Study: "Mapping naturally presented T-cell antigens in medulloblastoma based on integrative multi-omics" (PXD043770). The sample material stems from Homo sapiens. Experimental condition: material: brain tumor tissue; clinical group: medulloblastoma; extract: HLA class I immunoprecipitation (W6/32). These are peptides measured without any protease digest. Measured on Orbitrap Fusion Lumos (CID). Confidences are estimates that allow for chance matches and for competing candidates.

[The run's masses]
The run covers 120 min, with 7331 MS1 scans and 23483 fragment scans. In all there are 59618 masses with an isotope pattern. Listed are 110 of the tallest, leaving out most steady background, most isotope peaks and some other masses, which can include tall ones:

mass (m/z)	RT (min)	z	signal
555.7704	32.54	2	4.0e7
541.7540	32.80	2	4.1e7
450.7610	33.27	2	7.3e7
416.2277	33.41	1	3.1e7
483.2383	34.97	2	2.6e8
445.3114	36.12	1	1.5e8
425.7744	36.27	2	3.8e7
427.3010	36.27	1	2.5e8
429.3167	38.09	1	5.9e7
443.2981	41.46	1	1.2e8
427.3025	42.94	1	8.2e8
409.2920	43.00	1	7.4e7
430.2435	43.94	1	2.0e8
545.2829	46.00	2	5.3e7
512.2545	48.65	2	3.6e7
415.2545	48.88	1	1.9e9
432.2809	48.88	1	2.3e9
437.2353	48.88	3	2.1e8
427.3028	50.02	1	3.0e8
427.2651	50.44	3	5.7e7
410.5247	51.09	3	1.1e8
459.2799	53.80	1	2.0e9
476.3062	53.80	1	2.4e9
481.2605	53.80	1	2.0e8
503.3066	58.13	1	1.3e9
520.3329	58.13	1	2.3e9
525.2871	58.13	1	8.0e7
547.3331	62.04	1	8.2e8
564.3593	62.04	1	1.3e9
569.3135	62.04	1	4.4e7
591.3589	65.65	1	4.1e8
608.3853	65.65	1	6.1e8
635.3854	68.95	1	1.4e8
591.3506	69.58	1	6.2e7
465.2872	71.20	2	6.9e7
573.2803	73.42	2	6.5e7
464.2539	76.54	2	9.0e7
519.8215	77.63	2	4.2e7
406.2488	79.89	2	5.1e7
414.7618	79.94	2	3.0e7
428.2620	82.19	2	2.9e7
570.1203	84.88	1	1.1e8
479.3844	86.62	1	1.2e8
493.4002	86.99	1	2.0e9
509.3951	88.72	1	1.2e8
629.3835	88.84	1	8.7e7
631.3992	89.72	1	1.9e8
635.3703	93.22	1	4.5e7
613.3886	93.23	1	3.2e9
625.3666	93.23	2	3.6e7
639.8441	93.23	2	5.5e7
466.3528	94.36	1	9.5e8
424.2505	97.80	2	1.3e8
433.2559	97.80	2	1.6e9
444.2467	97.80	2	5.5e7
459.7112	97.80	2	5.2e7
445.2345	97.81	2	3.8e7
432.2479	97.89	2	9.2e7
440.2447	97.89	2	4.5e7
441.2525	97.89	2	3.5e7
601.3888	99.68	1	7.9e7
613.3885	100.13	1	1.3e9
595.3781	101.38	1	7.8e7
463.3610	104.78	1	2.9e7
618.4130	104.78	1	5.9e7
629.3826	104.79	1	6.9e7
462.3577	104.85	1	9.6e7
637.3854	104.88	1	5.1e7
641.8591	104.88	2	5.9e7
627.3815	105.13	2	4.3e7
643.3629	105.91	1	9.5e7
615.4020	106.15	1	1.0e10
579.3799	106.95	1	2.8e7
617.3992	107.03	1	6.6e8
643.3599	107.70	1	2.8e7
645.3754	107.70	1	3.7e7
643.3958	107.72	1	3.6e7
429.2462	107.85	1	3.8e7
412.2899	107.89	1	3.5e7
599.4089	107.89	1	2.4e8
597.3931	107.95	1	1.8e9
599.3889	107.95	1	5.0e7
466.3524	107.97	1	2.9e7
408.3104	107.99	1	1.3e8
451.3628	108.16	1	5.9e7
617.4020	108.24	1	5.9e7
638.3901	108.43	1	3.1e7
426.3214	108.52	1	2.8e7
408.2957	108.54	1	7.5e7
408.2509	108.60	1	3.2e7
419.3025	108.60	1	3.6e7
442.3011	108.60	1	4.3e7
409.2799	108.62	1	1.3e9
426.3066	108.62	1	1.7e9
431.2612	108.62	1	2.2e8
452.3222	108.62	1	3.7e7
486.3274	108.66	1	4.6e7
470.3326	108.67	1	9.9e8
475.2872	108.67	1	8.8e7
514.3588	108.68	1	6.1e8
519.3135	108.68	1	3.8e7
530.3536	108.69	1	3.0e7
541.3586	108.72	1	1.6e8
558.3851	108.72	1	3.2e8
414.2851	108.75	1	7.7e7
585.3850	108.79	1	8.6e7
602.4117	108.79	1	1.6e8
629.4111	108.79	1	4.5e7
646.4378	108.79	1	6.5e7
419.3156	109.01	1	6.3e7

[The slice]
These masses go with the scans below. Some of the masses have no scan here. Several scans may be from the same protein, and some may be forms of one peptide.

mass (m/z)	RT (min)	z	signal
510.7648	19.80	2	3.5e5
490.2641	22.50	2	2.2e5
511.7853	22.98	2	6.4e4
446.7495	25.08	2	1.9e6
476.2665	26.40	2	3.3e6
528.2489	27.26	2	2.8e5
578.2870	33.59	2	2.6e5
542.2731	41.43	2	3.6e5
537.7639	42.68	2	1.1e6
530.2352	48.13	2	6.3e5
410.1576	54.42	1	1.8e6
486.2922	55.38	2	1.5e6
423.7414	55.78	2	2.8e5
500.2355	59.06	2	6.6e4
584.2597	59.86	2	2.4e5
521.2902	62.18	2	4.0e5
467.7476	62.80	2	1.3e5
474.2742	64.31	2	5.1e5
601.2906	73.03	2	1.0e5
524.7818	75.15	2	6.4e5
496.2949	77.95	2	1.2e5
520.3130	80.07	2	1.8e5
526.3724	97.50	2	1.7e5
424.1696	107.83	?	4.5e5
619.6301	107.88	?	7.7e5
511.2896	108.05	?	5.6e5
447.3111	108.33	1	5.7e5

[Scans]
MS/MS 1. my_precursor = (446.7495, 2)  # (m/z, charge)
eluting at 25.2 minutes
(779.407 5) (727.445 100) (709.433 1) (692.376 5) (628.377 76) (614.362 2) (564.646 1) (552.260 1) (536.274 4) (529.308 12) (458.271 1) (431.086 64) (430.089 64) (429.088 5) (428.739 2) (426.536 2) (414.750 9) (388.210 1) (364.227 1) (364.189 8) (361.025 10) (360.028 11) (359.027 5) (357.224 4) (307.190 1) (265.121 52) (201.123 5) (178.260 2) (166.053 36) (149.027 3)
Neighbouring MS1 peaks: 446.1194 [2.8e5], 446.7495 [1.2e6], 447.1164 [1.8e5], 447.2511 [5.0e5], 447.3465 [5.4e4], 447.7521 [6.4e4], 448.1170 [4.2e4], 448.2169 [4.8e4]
Potential peptides:
  ISRTAVVM(+15.99) - secure
Interpreted peaks:
b7 727.445
b6 628.377
y2 265.121
y1 166.053
b5 529.308
parent-CH4SO++ 414.750
y3 364.189
b2 201.123
y6 692.376
y7 779.407
b3 357.224
y5 536.274
b4 458.271
b7-H2O 709.433
b7++ 364.227

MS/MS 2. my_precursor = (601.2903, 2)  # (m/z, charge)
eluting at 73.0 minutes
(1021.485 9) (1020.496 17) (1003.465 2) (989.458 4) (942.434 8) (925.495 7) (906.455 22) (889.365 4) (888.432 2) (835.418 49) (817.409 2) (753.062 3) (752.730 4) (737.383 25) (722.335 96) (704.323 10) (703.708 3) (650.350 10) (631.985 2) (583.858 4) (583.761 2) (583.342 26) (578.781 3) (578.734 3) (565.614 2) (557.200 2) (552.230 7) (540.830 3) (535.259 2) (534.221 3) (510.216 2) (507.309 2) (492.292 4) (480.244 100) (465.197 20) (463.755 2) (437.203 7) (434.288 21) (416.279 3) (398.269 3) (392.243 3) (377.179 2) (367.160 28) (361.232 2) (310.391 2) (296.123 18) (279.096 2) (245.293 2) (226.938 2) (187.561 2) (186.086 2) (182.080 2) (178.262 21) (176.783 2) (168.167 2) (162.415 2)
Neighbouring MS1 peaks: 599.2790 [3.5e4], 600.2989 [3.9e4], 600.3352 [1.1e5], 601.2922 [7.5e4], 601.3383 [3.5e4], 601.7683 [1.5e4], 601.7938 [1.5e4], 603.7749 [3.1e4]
Potential peptides:
  YSDVSGLLANY - secure
Interpreted peaks:
y4 480.244
b7 722.335
b8 835.418
y3 367.160
y7 737.383
b9 906.455
b4 465.197
y2 296.123
b10 1020.496
y6 650.350
b7-H2O 704.323
y10-NH3 1021.485
a4 437.203
b5 552.230
b5-H2O 534.221
y1 182.080
b8-H2O 817.409
b10-NH3 1003.465
AN internal 186.086
y2-NH3 279.096

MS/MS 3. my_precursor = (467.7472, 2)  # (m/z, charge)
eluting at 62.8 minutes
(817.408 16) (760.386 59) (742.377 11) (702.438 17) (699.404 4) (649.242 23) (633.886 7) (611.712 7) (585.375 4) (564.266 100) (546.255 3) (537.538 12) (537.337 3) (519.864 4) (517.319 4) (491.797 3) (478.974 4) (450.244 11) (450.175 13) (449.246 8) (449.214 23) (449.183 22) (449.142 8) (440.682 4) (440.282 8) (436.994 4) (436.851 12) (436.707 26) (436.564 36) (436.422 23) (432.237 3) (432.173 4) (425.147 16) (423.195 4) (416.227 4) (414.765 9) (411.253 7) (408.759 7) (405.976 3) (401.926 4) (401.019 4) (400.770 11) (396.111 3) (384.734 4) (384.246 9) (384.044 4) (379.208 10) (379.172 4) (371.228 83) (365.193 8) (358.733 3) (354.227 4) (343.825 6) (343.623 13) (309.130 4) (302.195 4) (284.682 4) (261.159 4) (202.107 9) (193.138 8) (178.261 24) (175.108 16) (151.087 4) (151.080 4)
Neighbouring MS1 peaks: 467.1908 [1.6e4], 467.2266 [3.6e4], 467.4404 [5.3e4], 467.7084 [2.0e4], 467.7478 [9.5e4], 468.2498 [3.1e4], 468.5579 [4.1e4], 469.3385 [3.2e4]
Potential peptides:
  FLSDTPVGV - favoured
Interpreted peaks:
b5 564.266
y4 371.228
b7 760.386
y2 175.108
b8 817.408
b7-H2O 742.377
b2 261.159
b5-H2O 546.255

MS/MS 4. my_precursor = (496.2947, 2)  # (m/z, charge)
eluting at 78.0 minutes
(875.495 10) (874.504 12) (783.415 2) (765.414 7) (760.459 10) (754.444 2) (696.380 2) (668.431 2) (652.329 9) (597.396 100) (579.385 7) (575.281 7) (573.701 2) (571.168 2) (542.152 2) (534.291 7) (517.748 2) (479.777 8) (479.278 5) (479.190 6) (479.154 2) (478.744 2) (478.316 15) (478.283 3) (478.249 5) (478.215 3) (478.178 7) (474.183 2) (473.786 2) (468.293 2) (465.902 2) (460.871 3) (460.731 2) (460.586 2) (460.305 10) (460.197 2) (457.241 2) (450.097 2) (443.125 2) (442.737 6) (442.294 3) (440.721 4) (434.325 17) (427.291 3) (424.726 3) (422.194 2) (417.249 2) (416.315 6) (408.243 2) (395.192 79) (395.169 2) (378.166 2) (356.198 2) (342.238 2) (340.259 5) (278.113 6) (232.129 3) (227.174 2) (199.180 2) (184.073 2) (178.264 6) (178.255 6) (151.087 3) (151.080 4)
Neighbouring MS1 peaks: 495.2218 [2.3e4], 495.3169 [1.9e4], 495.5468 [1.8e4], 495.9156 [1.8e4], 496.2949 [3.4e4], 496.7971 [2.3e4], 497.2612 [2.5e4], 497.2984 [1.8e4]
Potential peptides:
  ILLSGIYNV - secure
Interpreted peaks:
b6 597.396
y3 395.192
b8 874.504
b7 760.459
y6 652.329
b6-H2O 579.385
y7 765.414
YN internal 278.113
b3 340.259
y2 232.129
b4 427.291
a2 199.180
y3-NH3 378.166
b2 227.174

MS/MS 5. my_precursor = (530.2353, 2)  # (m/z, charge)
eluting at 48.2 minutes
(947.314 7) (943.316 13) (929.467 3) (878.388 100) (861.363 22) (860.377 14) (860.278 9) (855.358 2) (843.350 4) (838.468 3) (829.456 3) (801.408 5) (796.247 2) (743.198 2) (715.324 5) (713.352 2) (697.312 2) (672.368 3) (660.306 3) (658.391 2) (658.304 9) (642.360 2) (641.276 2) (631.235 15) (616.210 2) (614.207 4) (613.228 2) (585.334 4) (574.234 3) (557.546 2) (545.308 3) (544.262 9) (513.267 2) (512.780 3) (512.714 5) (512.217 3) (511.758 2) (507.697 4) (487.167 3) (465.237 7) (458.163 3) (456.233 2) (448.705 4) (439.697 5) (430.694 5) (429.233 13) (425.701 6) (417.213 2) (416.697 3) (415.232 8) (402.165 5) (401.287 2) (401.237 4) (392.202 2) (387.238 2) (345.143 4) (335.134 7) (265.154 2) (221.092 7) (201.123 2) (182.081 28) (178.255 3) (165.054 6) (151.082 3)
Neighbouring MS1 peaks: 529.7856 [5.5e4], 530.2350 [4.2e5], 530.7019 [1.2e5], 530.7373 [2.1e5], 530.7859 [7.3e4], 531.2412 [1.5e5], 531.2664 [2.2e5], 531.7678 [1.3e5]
Potential peptides:
  ITDVDNGYY - secure
Interpreted peaks:
b8 878.388
y1 182.081
b8-NH3 861.363
y5 631.235
b8-H2O 860.377
b4 429.233
b5 544.262
b6 658.304
GY internal 221.092
NGY internal 335.134
y3 402.165
b7 715.324
y2 345.143
a4 401.237
y5-NH3 614.207
b6-NH3 641.276
y5-H2O 613.228
b7-H2O 697.312

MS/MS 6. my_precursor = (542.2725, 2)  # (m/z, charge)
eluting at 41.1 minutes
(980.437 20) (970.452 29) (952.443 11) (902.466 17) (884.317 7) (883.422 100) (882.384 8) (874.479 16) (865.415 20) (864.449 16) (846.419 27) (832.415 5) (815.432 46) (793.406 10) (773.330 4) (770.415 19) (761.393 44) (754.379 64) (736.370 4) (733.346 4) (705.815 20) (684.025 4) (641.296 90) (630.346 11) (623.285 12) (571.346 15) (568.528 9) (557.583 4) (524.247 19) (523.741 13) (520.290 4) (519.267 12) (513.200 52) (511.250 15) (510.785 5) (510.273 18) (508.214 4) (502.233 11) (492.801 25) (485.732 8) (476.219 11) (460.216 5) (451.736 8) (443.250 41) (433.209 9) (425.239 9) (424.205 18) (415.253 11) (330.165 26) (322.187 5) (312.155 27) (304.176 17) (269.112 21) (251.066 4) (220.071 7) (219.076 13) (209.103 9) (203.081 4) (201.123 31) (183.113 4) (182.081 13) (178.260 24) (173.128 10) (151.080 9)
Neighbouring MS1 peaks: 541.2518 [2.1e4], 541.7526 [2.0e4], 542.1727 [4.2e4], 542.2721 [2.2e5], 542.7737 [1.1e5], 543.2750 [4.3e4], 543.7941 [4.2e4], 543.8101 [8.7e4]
Potential peptides:
  LSELKPM(+15.99)SY - secure
Interpreted peaks:
y7 883.422
y5 641.296
y6 754.379
y4 513.200
b7 815.432
b4 443.250
b2 201.123
y8 970.452
b3-H2O 312.155
b3 330.165
y2 269.112
y7-H2O 865.415
parent-CH4SO++ 510.273
b8 902.466
b5 571.346
y1 182.081
y5-H2O 623.285
a4 415.253
y8-H2O 952.443
a2 173.128
y7-H2O++ 433.209
b4-H2O 425.239
y8++ 485.732
b8++ 451.736
b2-H2O 183.113
y6-H2O 736.370

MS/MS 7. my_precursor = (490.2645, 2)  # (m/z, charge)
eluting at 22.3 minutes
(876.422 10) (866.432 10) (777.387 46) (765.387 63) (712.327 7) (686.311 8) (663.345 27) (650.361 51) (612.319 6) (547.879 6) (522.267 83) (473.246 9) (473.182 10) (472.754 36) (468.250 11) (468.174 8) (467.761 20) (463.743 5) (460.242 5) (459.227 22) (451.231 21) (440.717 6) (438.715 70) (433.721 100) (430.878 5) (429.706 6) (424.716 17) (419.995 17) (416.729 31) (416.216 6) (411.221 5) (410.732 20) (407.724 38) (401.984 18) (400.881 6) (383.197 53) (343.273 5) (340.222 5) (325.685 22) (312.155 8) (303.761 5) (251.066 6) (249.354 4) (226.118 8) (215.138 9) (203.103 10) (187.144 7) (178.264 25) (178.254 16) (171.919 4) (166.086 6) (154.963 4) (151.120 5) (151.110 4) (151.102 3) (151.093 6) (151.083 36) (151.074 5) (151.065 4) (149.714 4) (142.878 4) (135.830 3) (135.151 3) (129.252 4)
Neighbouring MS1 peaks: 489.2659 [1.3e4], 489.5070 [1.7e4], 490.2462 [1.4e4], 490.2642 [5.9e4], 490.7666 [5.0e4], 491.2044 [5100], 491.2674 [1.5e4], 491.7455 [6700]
Potential peptides:
  ITDKAREF - secure
Interpreted peaks:
y7++ 433.721
y4 522.267
y6 765.387
y6++ 383.197
y5 650.361
b7++ 407.724
y5++ 325.685
y3 451.231
y7-H2O++ 424.716
y7 866.432
b2 215.138
b3-H2O 312.155
a2 187.144
TDKA internal 416.216
y1 166.086

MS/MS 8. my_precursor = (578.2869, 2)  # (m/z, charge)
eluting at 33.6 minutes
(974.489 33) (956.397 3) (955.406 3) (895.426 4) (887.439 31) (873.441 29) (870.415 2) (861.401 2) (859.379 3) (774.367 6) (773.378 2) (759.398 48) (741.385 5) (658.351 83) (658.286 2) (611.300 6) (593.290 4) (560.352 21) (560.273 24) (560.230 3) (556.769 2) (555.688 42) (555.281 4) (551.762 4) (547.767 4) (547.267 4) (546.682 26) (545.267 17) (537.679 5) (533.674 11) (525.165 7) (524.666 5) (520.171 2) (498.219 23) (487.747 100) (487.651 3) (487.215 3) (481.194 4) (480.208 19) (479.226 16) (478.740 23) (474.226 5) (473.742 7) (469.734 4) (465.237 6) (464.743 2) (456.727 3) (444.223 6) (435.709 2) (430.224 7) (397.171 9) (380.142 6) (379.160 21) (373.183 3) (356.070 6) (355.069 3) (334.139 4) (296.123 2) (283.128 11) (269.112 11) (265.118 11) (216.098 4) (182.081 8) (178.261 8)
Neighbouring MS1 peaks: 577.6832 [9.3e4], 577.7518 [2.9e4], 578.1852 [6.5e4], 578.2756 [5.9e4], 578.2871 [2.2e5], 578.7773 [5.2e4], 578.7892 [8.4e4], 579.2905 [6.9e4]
Potential peptides:
  RTDTALTNTY - secure
Interpreted peaks:
b9++ 487.747
b6 658.351
b7 759.398
b9 974.489
b8 873.441
b9-H2O++ 478.740
y4 498.219
y3-H2O 379.160
y4-H2O 480.208
b5 545.267
y2 283.128
y2-H2O 265.118
y3 397.171
y1 182.081
y5 611.300
y3-NH3 380.142
b4 474.226
b7-H2O 741.385
y4-NH3 481.194
TN internal 216.098
y5-H2O 593.290
b3 373.183

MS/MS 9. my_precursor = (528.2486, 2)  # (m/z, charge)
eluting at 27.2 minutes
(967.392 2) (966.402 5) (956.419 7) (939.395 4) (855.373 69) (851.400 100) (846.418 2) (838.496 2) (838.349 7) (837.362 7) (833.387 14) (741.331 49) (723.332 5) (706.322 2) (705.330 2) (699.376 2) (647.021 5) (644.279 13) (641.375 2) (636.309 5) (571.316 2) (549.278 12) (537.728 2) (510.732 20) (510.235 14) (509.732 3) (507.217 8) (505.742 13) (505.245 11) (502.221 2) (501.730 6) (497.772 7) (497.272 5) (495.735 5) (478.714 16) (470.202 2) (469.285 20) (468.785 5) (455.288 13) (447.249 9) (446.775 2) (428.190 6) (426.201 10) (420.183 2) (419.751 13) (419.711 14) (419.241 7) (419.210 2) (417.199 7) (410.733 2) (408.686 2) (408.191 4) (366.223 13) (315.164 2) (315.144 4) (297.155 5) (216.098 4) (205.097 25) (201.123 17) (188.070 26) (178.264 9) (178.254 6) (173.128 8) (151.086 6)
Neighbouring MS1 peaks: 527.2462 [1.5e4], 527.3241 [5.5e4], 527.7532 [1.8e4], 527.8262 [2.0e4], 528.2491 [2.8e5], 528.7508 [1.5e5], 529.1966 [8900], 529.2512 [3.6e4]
Potential peptides:
  VTNPHSSQW - secure
Interpreted peaks:
b8 851.400
y7 855.373
y6 741.331
y1 205.097
b2 201.123
y8++ 478.714
b8-H2O 833.387
y5 644.279
b5 549.278
b8++ 426.201
y4 507.217
a2 173.128
b8-H2O++ 417.199
y7-H2O 837.362
y7-NH3 838.349
y8 956.419
y7++ 428.190
b3-H2O 297.155
b6 636.309
y8-NH3 939.395
y2-H2O 315.144
TN internal 216.098
y8-NH3++ 470.202
y3 420.183
b3 315.164
b7-H2O 705.330

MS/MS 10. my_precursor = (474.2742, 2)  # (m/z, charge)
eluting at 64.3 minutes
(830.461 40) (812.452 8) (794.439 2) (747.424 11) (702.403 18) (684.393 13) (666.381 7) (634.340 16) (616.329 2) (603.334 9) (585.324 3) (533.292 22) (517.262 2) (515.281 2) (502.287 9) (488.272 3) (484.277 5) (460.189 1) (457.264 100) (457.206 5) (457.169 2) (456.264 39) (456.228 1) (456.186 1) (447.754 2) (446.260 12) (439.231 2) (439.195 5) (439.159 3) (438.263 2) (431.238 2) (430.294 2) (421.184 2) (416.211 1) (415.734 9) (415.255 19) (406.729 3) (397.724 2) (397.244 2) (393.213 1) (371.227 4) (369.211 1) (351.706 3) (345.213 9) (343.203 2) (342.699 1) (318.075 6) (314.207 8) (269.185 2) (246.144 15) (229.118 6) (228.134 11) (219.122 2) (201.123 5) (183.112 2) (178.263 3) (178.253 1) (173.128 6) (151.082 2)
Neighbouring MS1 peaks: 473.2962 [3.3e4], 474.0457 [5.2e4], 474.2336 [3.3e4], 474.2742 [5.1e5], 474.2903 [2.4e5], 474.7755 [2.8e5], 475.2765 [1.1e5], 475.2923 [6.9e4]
Potential peptides:
  SLLTSTVQV - secure
Interpreted peaks:
b8 830.461
y5 533.292
b4 415.255
b7 702.403
y6 634.340
y2 246.144
b7-H2O 684.393
y4 446.260
y7 747.424
y2-H2O 228.134
b6 603.334
b5 502.287
y3 345.213
b8-H2O 812.452
b3 314.207
a2 173.128
y2-NH3 229.118
b2 201.123
b5-H2O 484.277
b6-H2O 585.324
b4-H2O 397.244
y6-H2O 616.329
b2-H2O 183.112
y5-H2O 515.281
STVQ internal 416.211

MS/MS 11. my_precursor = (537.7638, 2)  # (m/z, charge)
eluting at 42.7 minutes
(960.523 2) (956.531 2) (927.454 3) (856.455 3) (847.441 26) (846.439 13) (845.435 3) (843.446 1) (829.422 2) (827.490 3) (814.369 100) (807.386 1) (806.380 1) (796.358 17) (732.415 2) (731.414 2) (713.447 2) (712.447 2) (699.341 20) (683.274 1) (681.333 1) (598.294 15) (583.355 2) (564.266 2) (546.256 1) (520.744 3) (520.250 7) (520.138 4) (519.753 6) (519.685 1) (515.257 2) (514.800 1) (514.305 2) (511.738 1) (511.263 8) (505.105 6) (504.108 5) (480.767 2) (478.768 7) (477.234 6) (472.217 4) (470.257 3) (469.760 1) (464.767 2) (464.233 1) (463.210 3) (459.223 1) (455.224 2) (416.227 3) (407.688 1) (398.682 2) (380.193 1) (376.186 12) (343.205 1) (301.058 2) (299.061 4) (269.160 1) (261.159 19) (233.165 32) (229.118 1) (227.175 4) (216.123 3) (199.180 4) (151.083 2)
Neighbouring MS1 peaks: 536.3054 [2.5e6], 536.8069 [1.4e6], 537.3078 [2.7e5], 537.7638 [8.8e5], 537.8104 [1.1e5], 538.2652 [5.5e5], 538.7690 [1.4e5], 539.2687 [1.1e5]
Potential peptides:
  FLDTSNQHL - secure
Interpreted peaks:
y7 814.369
a2 233.165
y6 699.341
b2 261.159
y7-H2O 796.358
y5 598.294
b3 376.186
y4 511.263
b4 477.234
b8++ 472.217
b8-H2O++ 463.210
y8 927.454
y8-H2O++ 455.224
b5 564.266
y7-H2O++ 398.682
y2 269.160
y8++ 464.233
LD internal 229.118
b4-H2O 459.223
y7++ 407.688
b5-H2O 546.256
y6-H2O 681.333
y3-NH3 380.193

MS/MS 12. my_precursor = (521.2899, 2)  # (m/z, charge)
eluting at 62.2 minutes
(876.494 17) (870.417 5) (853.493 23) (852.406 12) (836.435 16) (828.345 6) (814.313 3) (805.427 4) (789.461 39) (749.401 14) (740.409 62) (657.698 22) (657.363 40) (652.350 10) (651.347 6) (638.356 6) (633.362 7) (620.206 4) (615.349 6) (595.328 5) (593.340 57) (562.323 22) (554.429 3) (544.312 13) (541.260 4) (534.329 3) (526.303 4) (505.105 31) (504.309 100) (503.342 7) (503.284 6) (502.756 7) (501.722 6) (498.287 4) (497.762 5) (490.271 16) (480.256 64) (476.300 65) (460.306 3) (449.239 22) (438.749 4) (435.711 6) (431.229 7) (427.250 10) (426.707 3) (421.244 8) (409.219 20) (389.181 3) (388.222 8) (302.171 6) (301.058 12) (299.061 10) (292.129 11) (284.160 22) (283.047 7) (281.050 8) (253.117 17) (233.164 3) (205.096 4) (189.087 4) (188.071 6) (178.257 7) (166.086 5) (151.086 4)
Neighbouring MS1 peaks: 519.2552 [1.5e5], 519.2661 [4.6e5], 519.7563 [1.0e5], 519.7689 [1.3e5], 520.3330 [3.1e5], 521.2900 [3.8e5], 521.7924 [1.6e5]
Potential peptides:
  TSLFIARSF - secure
Interpreted peaks:
y4 480.256
y6 740.409
y5 593.340
b7 789.461
y7 853.493
b3-H2O 284.160
b4 449.239
b5 562.323
y3 409.219
b8 876.494
y2 253.117
b5-H2O 544.312
y7++ 427.250
a4 421.244
b6 633.362
b4-H2O 431.229
b3 302.171
b6-H2O 615.349
y1 166.086
b8++ 438.749
b2 189.087
a5 534.329

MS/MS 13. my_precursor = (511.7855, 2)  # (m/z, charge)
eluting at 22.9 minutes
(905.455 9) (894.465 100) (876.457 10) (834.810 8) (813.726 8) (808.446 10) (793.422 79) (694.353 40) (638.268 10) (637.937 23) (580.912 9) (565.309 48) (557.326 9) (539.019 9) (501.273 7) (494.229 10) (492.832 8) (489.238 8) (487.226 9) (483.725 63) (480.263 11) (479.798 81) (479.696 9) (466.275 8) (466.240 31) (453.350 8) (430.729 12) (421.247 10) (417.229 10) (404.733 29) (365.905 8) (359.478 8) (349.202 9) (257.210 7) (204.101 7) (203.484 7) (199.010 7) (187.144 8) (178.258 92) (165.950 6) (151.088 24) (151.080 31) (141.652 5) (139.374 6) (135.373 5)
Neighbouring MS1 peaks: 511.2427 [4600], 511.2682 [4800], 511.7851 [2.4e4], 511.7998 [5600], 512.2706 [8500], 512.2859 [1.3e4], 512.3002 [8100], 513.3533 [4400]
Potential peptides:
  KTVEVGRAY - secure
Interpreted peaks:
y8 894.465
y7 793.422
y5 565.309
y6 694.353
y4 466.240
y8-H2O 876.457
b8++ 421.247
b5 557.326

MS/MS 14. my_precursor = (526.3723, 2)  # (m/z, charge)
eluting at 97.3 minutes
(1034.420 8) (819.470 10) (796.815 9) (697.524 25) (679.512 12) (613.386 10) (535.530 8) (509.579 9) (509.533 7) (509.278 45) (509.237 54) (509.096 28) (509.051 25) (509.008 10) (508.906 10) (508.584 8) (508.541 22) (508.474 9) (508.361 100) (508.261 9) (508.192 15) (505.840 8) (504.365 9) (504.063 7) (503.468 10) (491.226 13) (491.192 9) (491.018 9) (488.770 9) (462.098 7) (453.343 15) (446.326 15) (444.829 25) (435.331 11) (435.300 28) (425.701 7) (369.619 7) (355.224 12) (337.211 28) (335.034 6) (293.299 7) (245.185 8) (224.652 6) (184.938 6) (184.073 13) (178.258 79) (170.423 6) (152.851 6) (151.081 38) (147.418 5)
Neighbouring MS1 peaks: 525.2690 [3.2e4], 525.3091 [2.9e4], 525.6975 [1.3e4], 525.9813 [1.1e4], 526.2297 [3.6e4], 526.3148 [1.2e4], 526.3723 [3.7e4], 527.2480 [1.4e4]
Potential peptides: not identified

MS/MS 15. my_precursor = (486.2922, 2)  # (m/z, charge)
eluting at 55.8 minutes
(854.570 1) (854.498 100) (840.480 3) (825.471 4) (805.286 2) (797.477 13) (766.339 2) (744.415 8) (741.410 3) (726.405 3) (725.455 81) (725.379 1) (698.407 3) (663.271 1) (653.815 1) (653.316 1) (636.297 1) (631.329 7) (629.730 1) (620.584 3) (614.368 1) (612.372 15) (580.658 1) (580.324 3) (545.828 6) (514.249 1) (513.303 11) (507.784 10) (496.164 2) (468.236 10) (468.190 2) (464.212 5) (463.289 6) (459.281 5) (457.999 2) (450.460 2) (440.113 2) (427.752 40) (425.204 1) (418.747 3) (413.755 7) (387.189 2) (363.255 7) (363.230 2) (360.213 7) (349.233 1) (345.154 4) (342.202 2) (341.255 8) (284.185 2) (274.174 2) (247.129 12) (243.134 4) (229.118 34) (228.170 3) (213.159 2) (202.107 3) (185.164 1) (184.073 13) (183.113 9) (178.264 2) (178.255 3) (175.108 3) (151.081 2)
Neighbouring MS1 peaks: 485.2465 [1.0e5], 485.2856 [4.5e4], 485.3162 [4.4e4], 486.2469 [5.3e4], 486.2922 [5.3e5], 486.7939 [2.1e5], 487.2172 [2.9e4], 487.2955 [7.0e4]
Potential peptides:
  KVLGDVIEV - secure
Interpreted peaks:
b8 854.498
b7 725.455
b8++ 427.752
y2-H2O 229.118
b6 612.372
y2 247.129
b5 513.303
y7 744.415
b3 341.255
y3 360.213
y6 631.329
y4 459.281
y8-H2O 825.471
IE internal 243.134
b8-H2O++ 418.747
b2 228.170
y7-H2O 726.405
b7++ 363.230
y3-H2O 342.202
VL internal 213.159
VL-CO internal 185.164

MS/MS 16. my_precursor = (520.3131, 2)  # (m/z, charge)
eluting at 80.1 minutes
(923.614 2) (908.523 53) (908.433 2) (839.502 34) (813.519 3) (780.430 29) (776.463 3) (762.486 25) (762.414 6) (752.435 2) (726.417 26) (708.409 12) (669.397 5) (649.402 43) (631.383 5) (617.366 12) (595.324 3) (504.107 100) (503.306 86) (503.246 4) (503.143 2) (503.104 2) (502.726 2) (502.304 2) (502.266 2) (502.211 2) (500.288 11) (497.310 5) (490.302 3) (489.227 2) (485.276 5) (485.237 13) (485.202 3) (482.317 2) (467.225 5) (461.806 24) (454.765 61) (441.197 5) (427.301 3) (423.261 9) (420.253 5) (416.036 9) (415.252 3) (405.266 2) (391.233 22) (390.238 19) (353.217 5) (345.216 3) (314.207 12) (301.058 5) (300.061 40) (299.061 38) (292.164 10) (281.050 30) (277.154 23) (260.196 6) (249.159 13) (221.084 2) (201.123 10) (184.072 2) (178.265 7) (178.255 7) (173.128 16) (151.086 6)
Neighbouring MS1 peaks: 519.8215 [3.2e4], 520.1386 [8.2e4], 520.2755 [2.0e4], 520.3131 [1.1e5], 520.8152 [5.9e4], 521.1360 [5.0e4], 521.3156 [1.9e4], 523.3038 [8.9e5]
Potential peptides:
  SLLGFVYKL - secure
Interpreted peaks:
b8++ 454.765
b8 908.523
y7 839.502
b7 780.430
y6 726.417
VYK internal 391.233
a2 173.128
b3 314.207
b6 617.366
b5-H2O 500.288
b2 201.123
y3 423.261
y2 260.196
b7-H2O 762.414
y5 669.397
b4-H2O 353.217
y7++ 420.253
GFVY internal 467.225
a7 752.435

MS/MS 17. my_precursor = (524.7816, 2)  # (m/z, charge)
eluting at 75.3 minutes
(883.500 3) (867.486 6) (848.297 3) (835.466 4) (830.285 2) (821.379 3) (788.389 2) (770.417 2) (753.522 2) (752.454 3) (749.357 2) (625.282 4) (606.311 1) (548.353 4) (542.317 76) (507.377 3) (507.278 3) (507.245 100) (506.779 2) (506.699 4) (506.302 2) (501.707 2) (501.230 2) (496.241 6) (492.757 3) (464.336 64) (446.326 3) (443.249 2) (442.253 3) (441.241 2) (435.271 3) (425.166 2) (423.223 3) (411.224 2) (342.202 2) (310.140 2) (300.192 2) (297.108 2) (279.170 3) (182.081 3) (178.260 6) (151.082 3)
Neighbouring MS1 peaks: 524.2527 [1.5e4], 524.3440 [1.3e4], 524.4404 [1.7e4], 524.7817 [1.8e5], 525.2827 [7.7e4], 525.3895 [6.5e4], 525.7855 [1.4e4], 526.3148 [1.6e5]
Potential peptides:
  LLDTVPLDY - secure
Interpreted peaks:
y4 507.245
b5 542.317
b8 867.486
b7 752.454
y1 182.081
y2 297.108
b3 342.202
b4 443.249
y5 606.311

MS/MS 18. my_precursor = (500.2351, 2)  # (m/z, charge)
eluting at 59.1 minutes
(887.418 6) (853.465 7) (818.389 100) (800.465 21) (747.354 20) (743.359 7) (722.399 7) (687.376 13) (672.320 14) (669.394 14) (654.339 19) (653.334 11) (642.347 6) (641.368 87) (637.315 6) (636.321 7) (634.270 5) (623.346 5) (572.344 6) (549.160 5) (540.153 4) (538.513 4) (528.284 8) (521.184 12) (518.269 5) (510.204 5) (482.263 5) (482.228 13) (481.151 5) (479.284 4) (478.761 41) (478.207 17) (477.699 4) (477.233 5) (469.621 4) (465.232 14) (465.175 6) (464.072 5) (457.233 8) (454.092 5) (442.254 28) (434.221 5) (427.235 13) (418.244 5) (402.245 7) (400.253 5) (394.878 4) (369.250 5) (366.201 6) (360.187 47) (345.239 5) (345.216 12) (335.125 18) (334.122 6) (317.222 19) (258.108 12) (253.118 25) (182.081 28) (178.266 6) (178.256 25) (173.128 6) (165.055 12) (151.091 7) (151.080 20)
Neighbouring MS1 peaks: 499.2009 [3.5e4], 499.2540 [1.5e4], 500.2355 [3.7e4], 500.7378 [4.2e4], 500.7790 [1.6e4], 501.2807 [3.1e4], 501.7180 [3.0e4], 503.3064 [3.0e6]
Potential peptides:
  ATMCNLLAY - secure
Interpreted peaks:
b8 818.389
y1 182.081
y2 253.118
b7 747.354
b5 521.184
y3 366.201
b6 634.270
y4 479.284
Likely interfering peptide: ALM(+15.99)PVLNQV (2+, m/z 500.78): y3 360.187, b5 528.284, b6 641.368, y6 669.394

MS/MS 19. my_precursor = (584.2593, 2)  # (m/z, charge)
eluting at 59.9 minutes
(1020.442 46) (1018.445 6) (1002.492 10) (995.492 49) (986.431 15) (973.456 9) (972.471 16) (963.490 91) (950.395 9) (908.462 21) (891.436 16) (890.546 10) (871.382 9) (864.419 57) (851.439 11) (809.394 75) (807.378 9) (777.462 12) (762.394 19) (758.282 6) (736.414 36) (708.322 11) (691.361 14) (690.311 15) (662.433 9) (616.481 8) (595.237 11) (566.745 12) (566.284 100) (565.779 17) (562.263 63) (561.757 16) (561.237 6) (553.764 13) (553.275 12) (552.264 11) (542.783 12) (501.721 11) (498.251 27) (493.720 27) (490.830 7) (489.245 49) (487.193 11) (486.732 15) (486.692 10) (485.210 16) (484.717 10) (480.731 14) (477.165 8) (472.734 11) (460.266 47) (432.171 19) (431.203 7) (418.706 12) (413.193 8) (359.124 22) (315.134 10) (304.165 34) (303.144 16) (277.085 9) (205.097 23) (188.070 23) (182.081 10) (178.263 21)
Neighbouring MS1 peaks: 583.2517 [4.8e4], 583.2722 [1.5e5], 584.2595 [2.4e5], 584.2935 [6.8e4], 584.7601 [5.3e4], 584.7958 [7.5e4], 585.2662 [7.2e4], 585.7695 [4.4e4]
Potential peptides:
  M(+15.99)EEALFQHF - probable
Interpreted peaks:
y6 762.394
y2 303.144
y7 891.436
y5 691.361
parent-CH4SO++ 552.264
b8++ 501.721
b2 277.085
y3-H2O 413.193
b4 477.165
y3 431.203
Likely interfering peptide: ATSGDYLRVW (2+, m/z 584.29): y1 205.097, y2 304.165, b5 432.171, y3 460.266, b6 595.237, b7 708.322, y5 736.414, y6 851.439, b8 864.419, y7 908.462, b9 963.490, y8 995.492

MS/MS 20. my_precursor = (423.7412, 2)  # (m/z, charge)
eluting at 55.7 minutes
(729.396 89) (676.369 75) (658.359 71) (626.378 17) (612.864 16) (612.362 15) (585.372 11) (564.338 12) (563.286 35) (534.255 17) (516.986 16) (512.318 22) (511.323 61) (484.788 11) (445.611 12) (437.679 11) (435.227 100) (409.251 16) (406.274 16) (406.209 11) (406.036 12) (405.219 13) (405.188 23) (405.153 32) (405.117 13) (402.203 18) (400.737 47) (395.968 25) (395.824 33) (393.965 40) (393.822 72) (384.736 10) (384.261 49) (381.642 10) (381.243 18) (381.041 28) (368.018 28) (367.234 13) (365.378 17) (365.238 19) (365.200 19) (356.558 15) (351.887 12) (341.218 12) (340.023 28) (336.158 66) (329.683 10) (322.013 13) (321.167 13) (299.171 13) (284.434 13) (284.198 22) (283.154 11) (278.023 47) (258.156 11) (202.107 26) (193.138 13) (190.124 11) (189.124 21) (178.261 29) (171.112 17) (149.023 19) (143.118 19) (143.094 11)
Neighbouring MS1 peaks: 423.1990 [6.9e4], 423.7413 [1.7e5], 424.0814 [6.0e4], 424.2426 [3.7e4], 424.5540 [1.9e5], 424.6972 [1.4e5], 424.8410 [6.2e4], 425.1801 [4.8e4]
Potential peptides:
  IGLDKMAV - uncertain
Interpreted peaks:
b7 729.396
y6 676.369
b6 658.359
y5 563.286
b3 284.198
y2 189.124
a2 143.118
b7++ 365.200
b2 171.112
b6-NH3++ 321.167
b6++ 329.683

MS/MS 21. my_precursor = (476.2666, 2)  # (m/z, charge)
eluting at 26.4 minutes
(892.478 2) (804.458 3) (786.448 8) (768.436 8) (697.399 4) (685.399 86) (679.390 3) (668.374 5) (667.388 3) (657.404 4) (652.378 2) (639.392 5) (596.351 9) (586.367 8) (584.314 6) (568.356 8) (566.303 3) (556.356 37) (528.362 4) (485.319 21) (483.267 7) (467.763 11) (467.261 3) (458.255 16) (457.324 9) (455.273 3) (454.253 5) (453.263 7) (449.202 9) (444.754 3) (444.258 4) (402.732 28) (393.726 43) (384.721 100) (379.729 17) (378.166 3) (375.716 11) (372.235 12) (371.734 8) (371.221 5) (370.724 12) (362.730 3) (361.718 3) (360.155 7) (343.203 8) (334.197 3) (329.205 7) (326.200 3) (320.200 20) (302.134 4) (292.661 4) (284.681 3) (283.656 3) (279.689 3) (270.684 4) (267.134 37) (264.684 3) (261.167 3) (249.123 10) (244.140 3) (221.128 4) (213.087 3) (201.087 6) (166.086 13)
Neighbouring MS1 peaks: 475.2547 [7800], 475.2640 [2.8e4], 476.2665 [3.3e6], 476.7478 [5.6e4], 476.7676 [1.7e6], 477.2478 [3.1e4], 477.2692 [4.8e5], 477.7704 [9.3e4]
Potential peptides:
  RSKIAETF - secure
Interpreted peaks:
b7-H2O++ 384.721
b6 685.399
b7++ 393.726
y2 267.134
b5 556.356
b4 485.319
y1 166.086
b3 372.235
y2-H2O 249.123
y4-H2O 449.202
a4 457.324
b7-H2O 768.436
b6++ 343.203
b7 786.448
AE internal 201.087
b6-NH3 668.374
a5 528.362
AET internal 302.134
a6 657.404
b6-H2O++ 334.197
y3-H2O 378.166
b6-H2O 667.388
b2 244.140
parent-H2O++ 467.261

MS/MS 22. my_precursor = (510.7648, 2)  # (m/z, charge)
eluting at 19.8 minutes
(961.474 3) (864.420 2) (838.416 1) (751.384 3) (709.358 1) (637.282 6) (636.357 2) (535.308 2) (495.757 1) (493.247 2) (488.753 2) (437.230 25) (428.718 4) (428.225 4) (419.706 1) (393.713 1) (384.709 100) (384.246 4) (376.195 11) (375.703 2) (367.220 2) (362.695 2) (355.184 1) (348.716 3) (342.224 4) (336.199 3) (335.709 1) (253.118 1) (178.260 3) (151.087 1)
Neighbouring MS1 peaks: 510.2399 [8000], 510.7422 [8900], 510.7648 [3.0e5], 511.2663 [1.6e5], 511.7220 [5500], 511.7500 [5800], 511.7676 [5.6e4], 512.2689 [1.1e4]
Potential peptides:
  RARPATDSF - probable
Interpreted peaks:
b7++ 384.709
b7-NH3++ 376.195
y6 637.282
b8++ 428.225
b3 384.246
b7-NH3 751.384
b5-NH3 535.308
b3-NH3 367.220
b7-H2O++ 375.703
b6-NH3 636.357
y8 864.420
b8-NH3 838.416
b8-NH3++ 419.706
y2 253.118

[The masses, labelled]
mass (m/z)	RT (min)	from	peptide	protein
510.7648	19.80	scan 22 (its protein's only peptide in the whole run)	RARPATDSF	EIF4B (rests on one peptide)
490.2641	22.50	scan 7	ITDKAREF	SF3B1
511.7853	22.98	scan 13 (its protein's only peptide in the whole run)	KTVEVGRAY	GSPT2 (or a close relative) (rests on one peptide)
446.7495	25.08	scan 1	ISRTAVVM(+15.99)	SF3B1
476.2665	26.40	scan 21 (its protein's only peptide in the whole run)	RSKIAETF	NUB1 (rests on one peptide)
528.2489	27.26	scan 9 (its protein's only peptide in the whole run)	VTNPHSSQW	GADD45A (rests on one peptide)
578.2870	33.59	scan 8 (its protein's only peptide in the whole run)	RTDTALTNTY	PAX6 (rests on one peptide)
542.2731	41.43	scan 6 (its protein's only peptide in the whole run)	LSELKPM(+15.99)SY	TMTC3 (rests on one peptide)
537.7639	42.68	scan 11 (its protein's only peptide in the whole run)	FLDTSNQHL	CD180 (rests on one peptide)
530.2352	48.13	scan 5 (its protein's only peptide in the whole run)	ITDVDNGYY	ZGPAT (rests on one peptide)
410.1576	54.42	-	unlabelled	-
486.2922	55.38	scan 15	KVLGDVIEV	CRYAB
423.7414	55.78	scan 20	IGLDKMAV (uncertain)	-
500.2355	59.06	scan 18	ATMCNLLAY	IFIT2
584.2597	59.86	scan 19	M(+15.99)EEALFQHF	SP110
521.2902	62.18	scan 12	TSLFIARSF	CKAP5
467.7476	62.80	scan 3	FLSDTPVGV (uncertain)	IQSEC2, if the peptide is right
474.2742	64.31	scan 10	SLLTSTVQV	SP110
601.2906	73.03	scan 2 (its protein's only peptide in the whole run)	YSDVSGLLANY	INO80C (rests on one peptide)
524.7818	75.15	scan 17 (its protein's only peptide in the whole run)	LLDTVPLDY	VSIG4 (rests on one peptide)
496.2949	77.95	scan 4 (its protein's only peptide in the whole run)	ILLSGIYNV	PHLPP2 (rests on one peptide)
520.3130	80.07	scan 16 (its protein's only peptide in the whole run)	SLLGFVYKL	IFIT1 (rests on one peptide)
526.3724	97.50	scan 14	unlabelled	-
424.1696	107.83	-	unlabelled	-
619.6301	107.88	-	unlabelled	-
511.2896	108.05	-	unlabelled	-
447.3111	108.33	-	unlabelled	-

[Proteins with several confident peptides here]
- Scans 1 and 7: 2 peptides of Splicing factor 3B subunit 1 (SF3B1, O75533). These scans cover residues 519-526 and 955-962 of its 1304 residues.
- Scans 10 and 19: 2 peptides of Sp110 nuclear body protein (SP110, Q9HB58). These scans cover residues 8-16 and 215-223 of its 689 residues.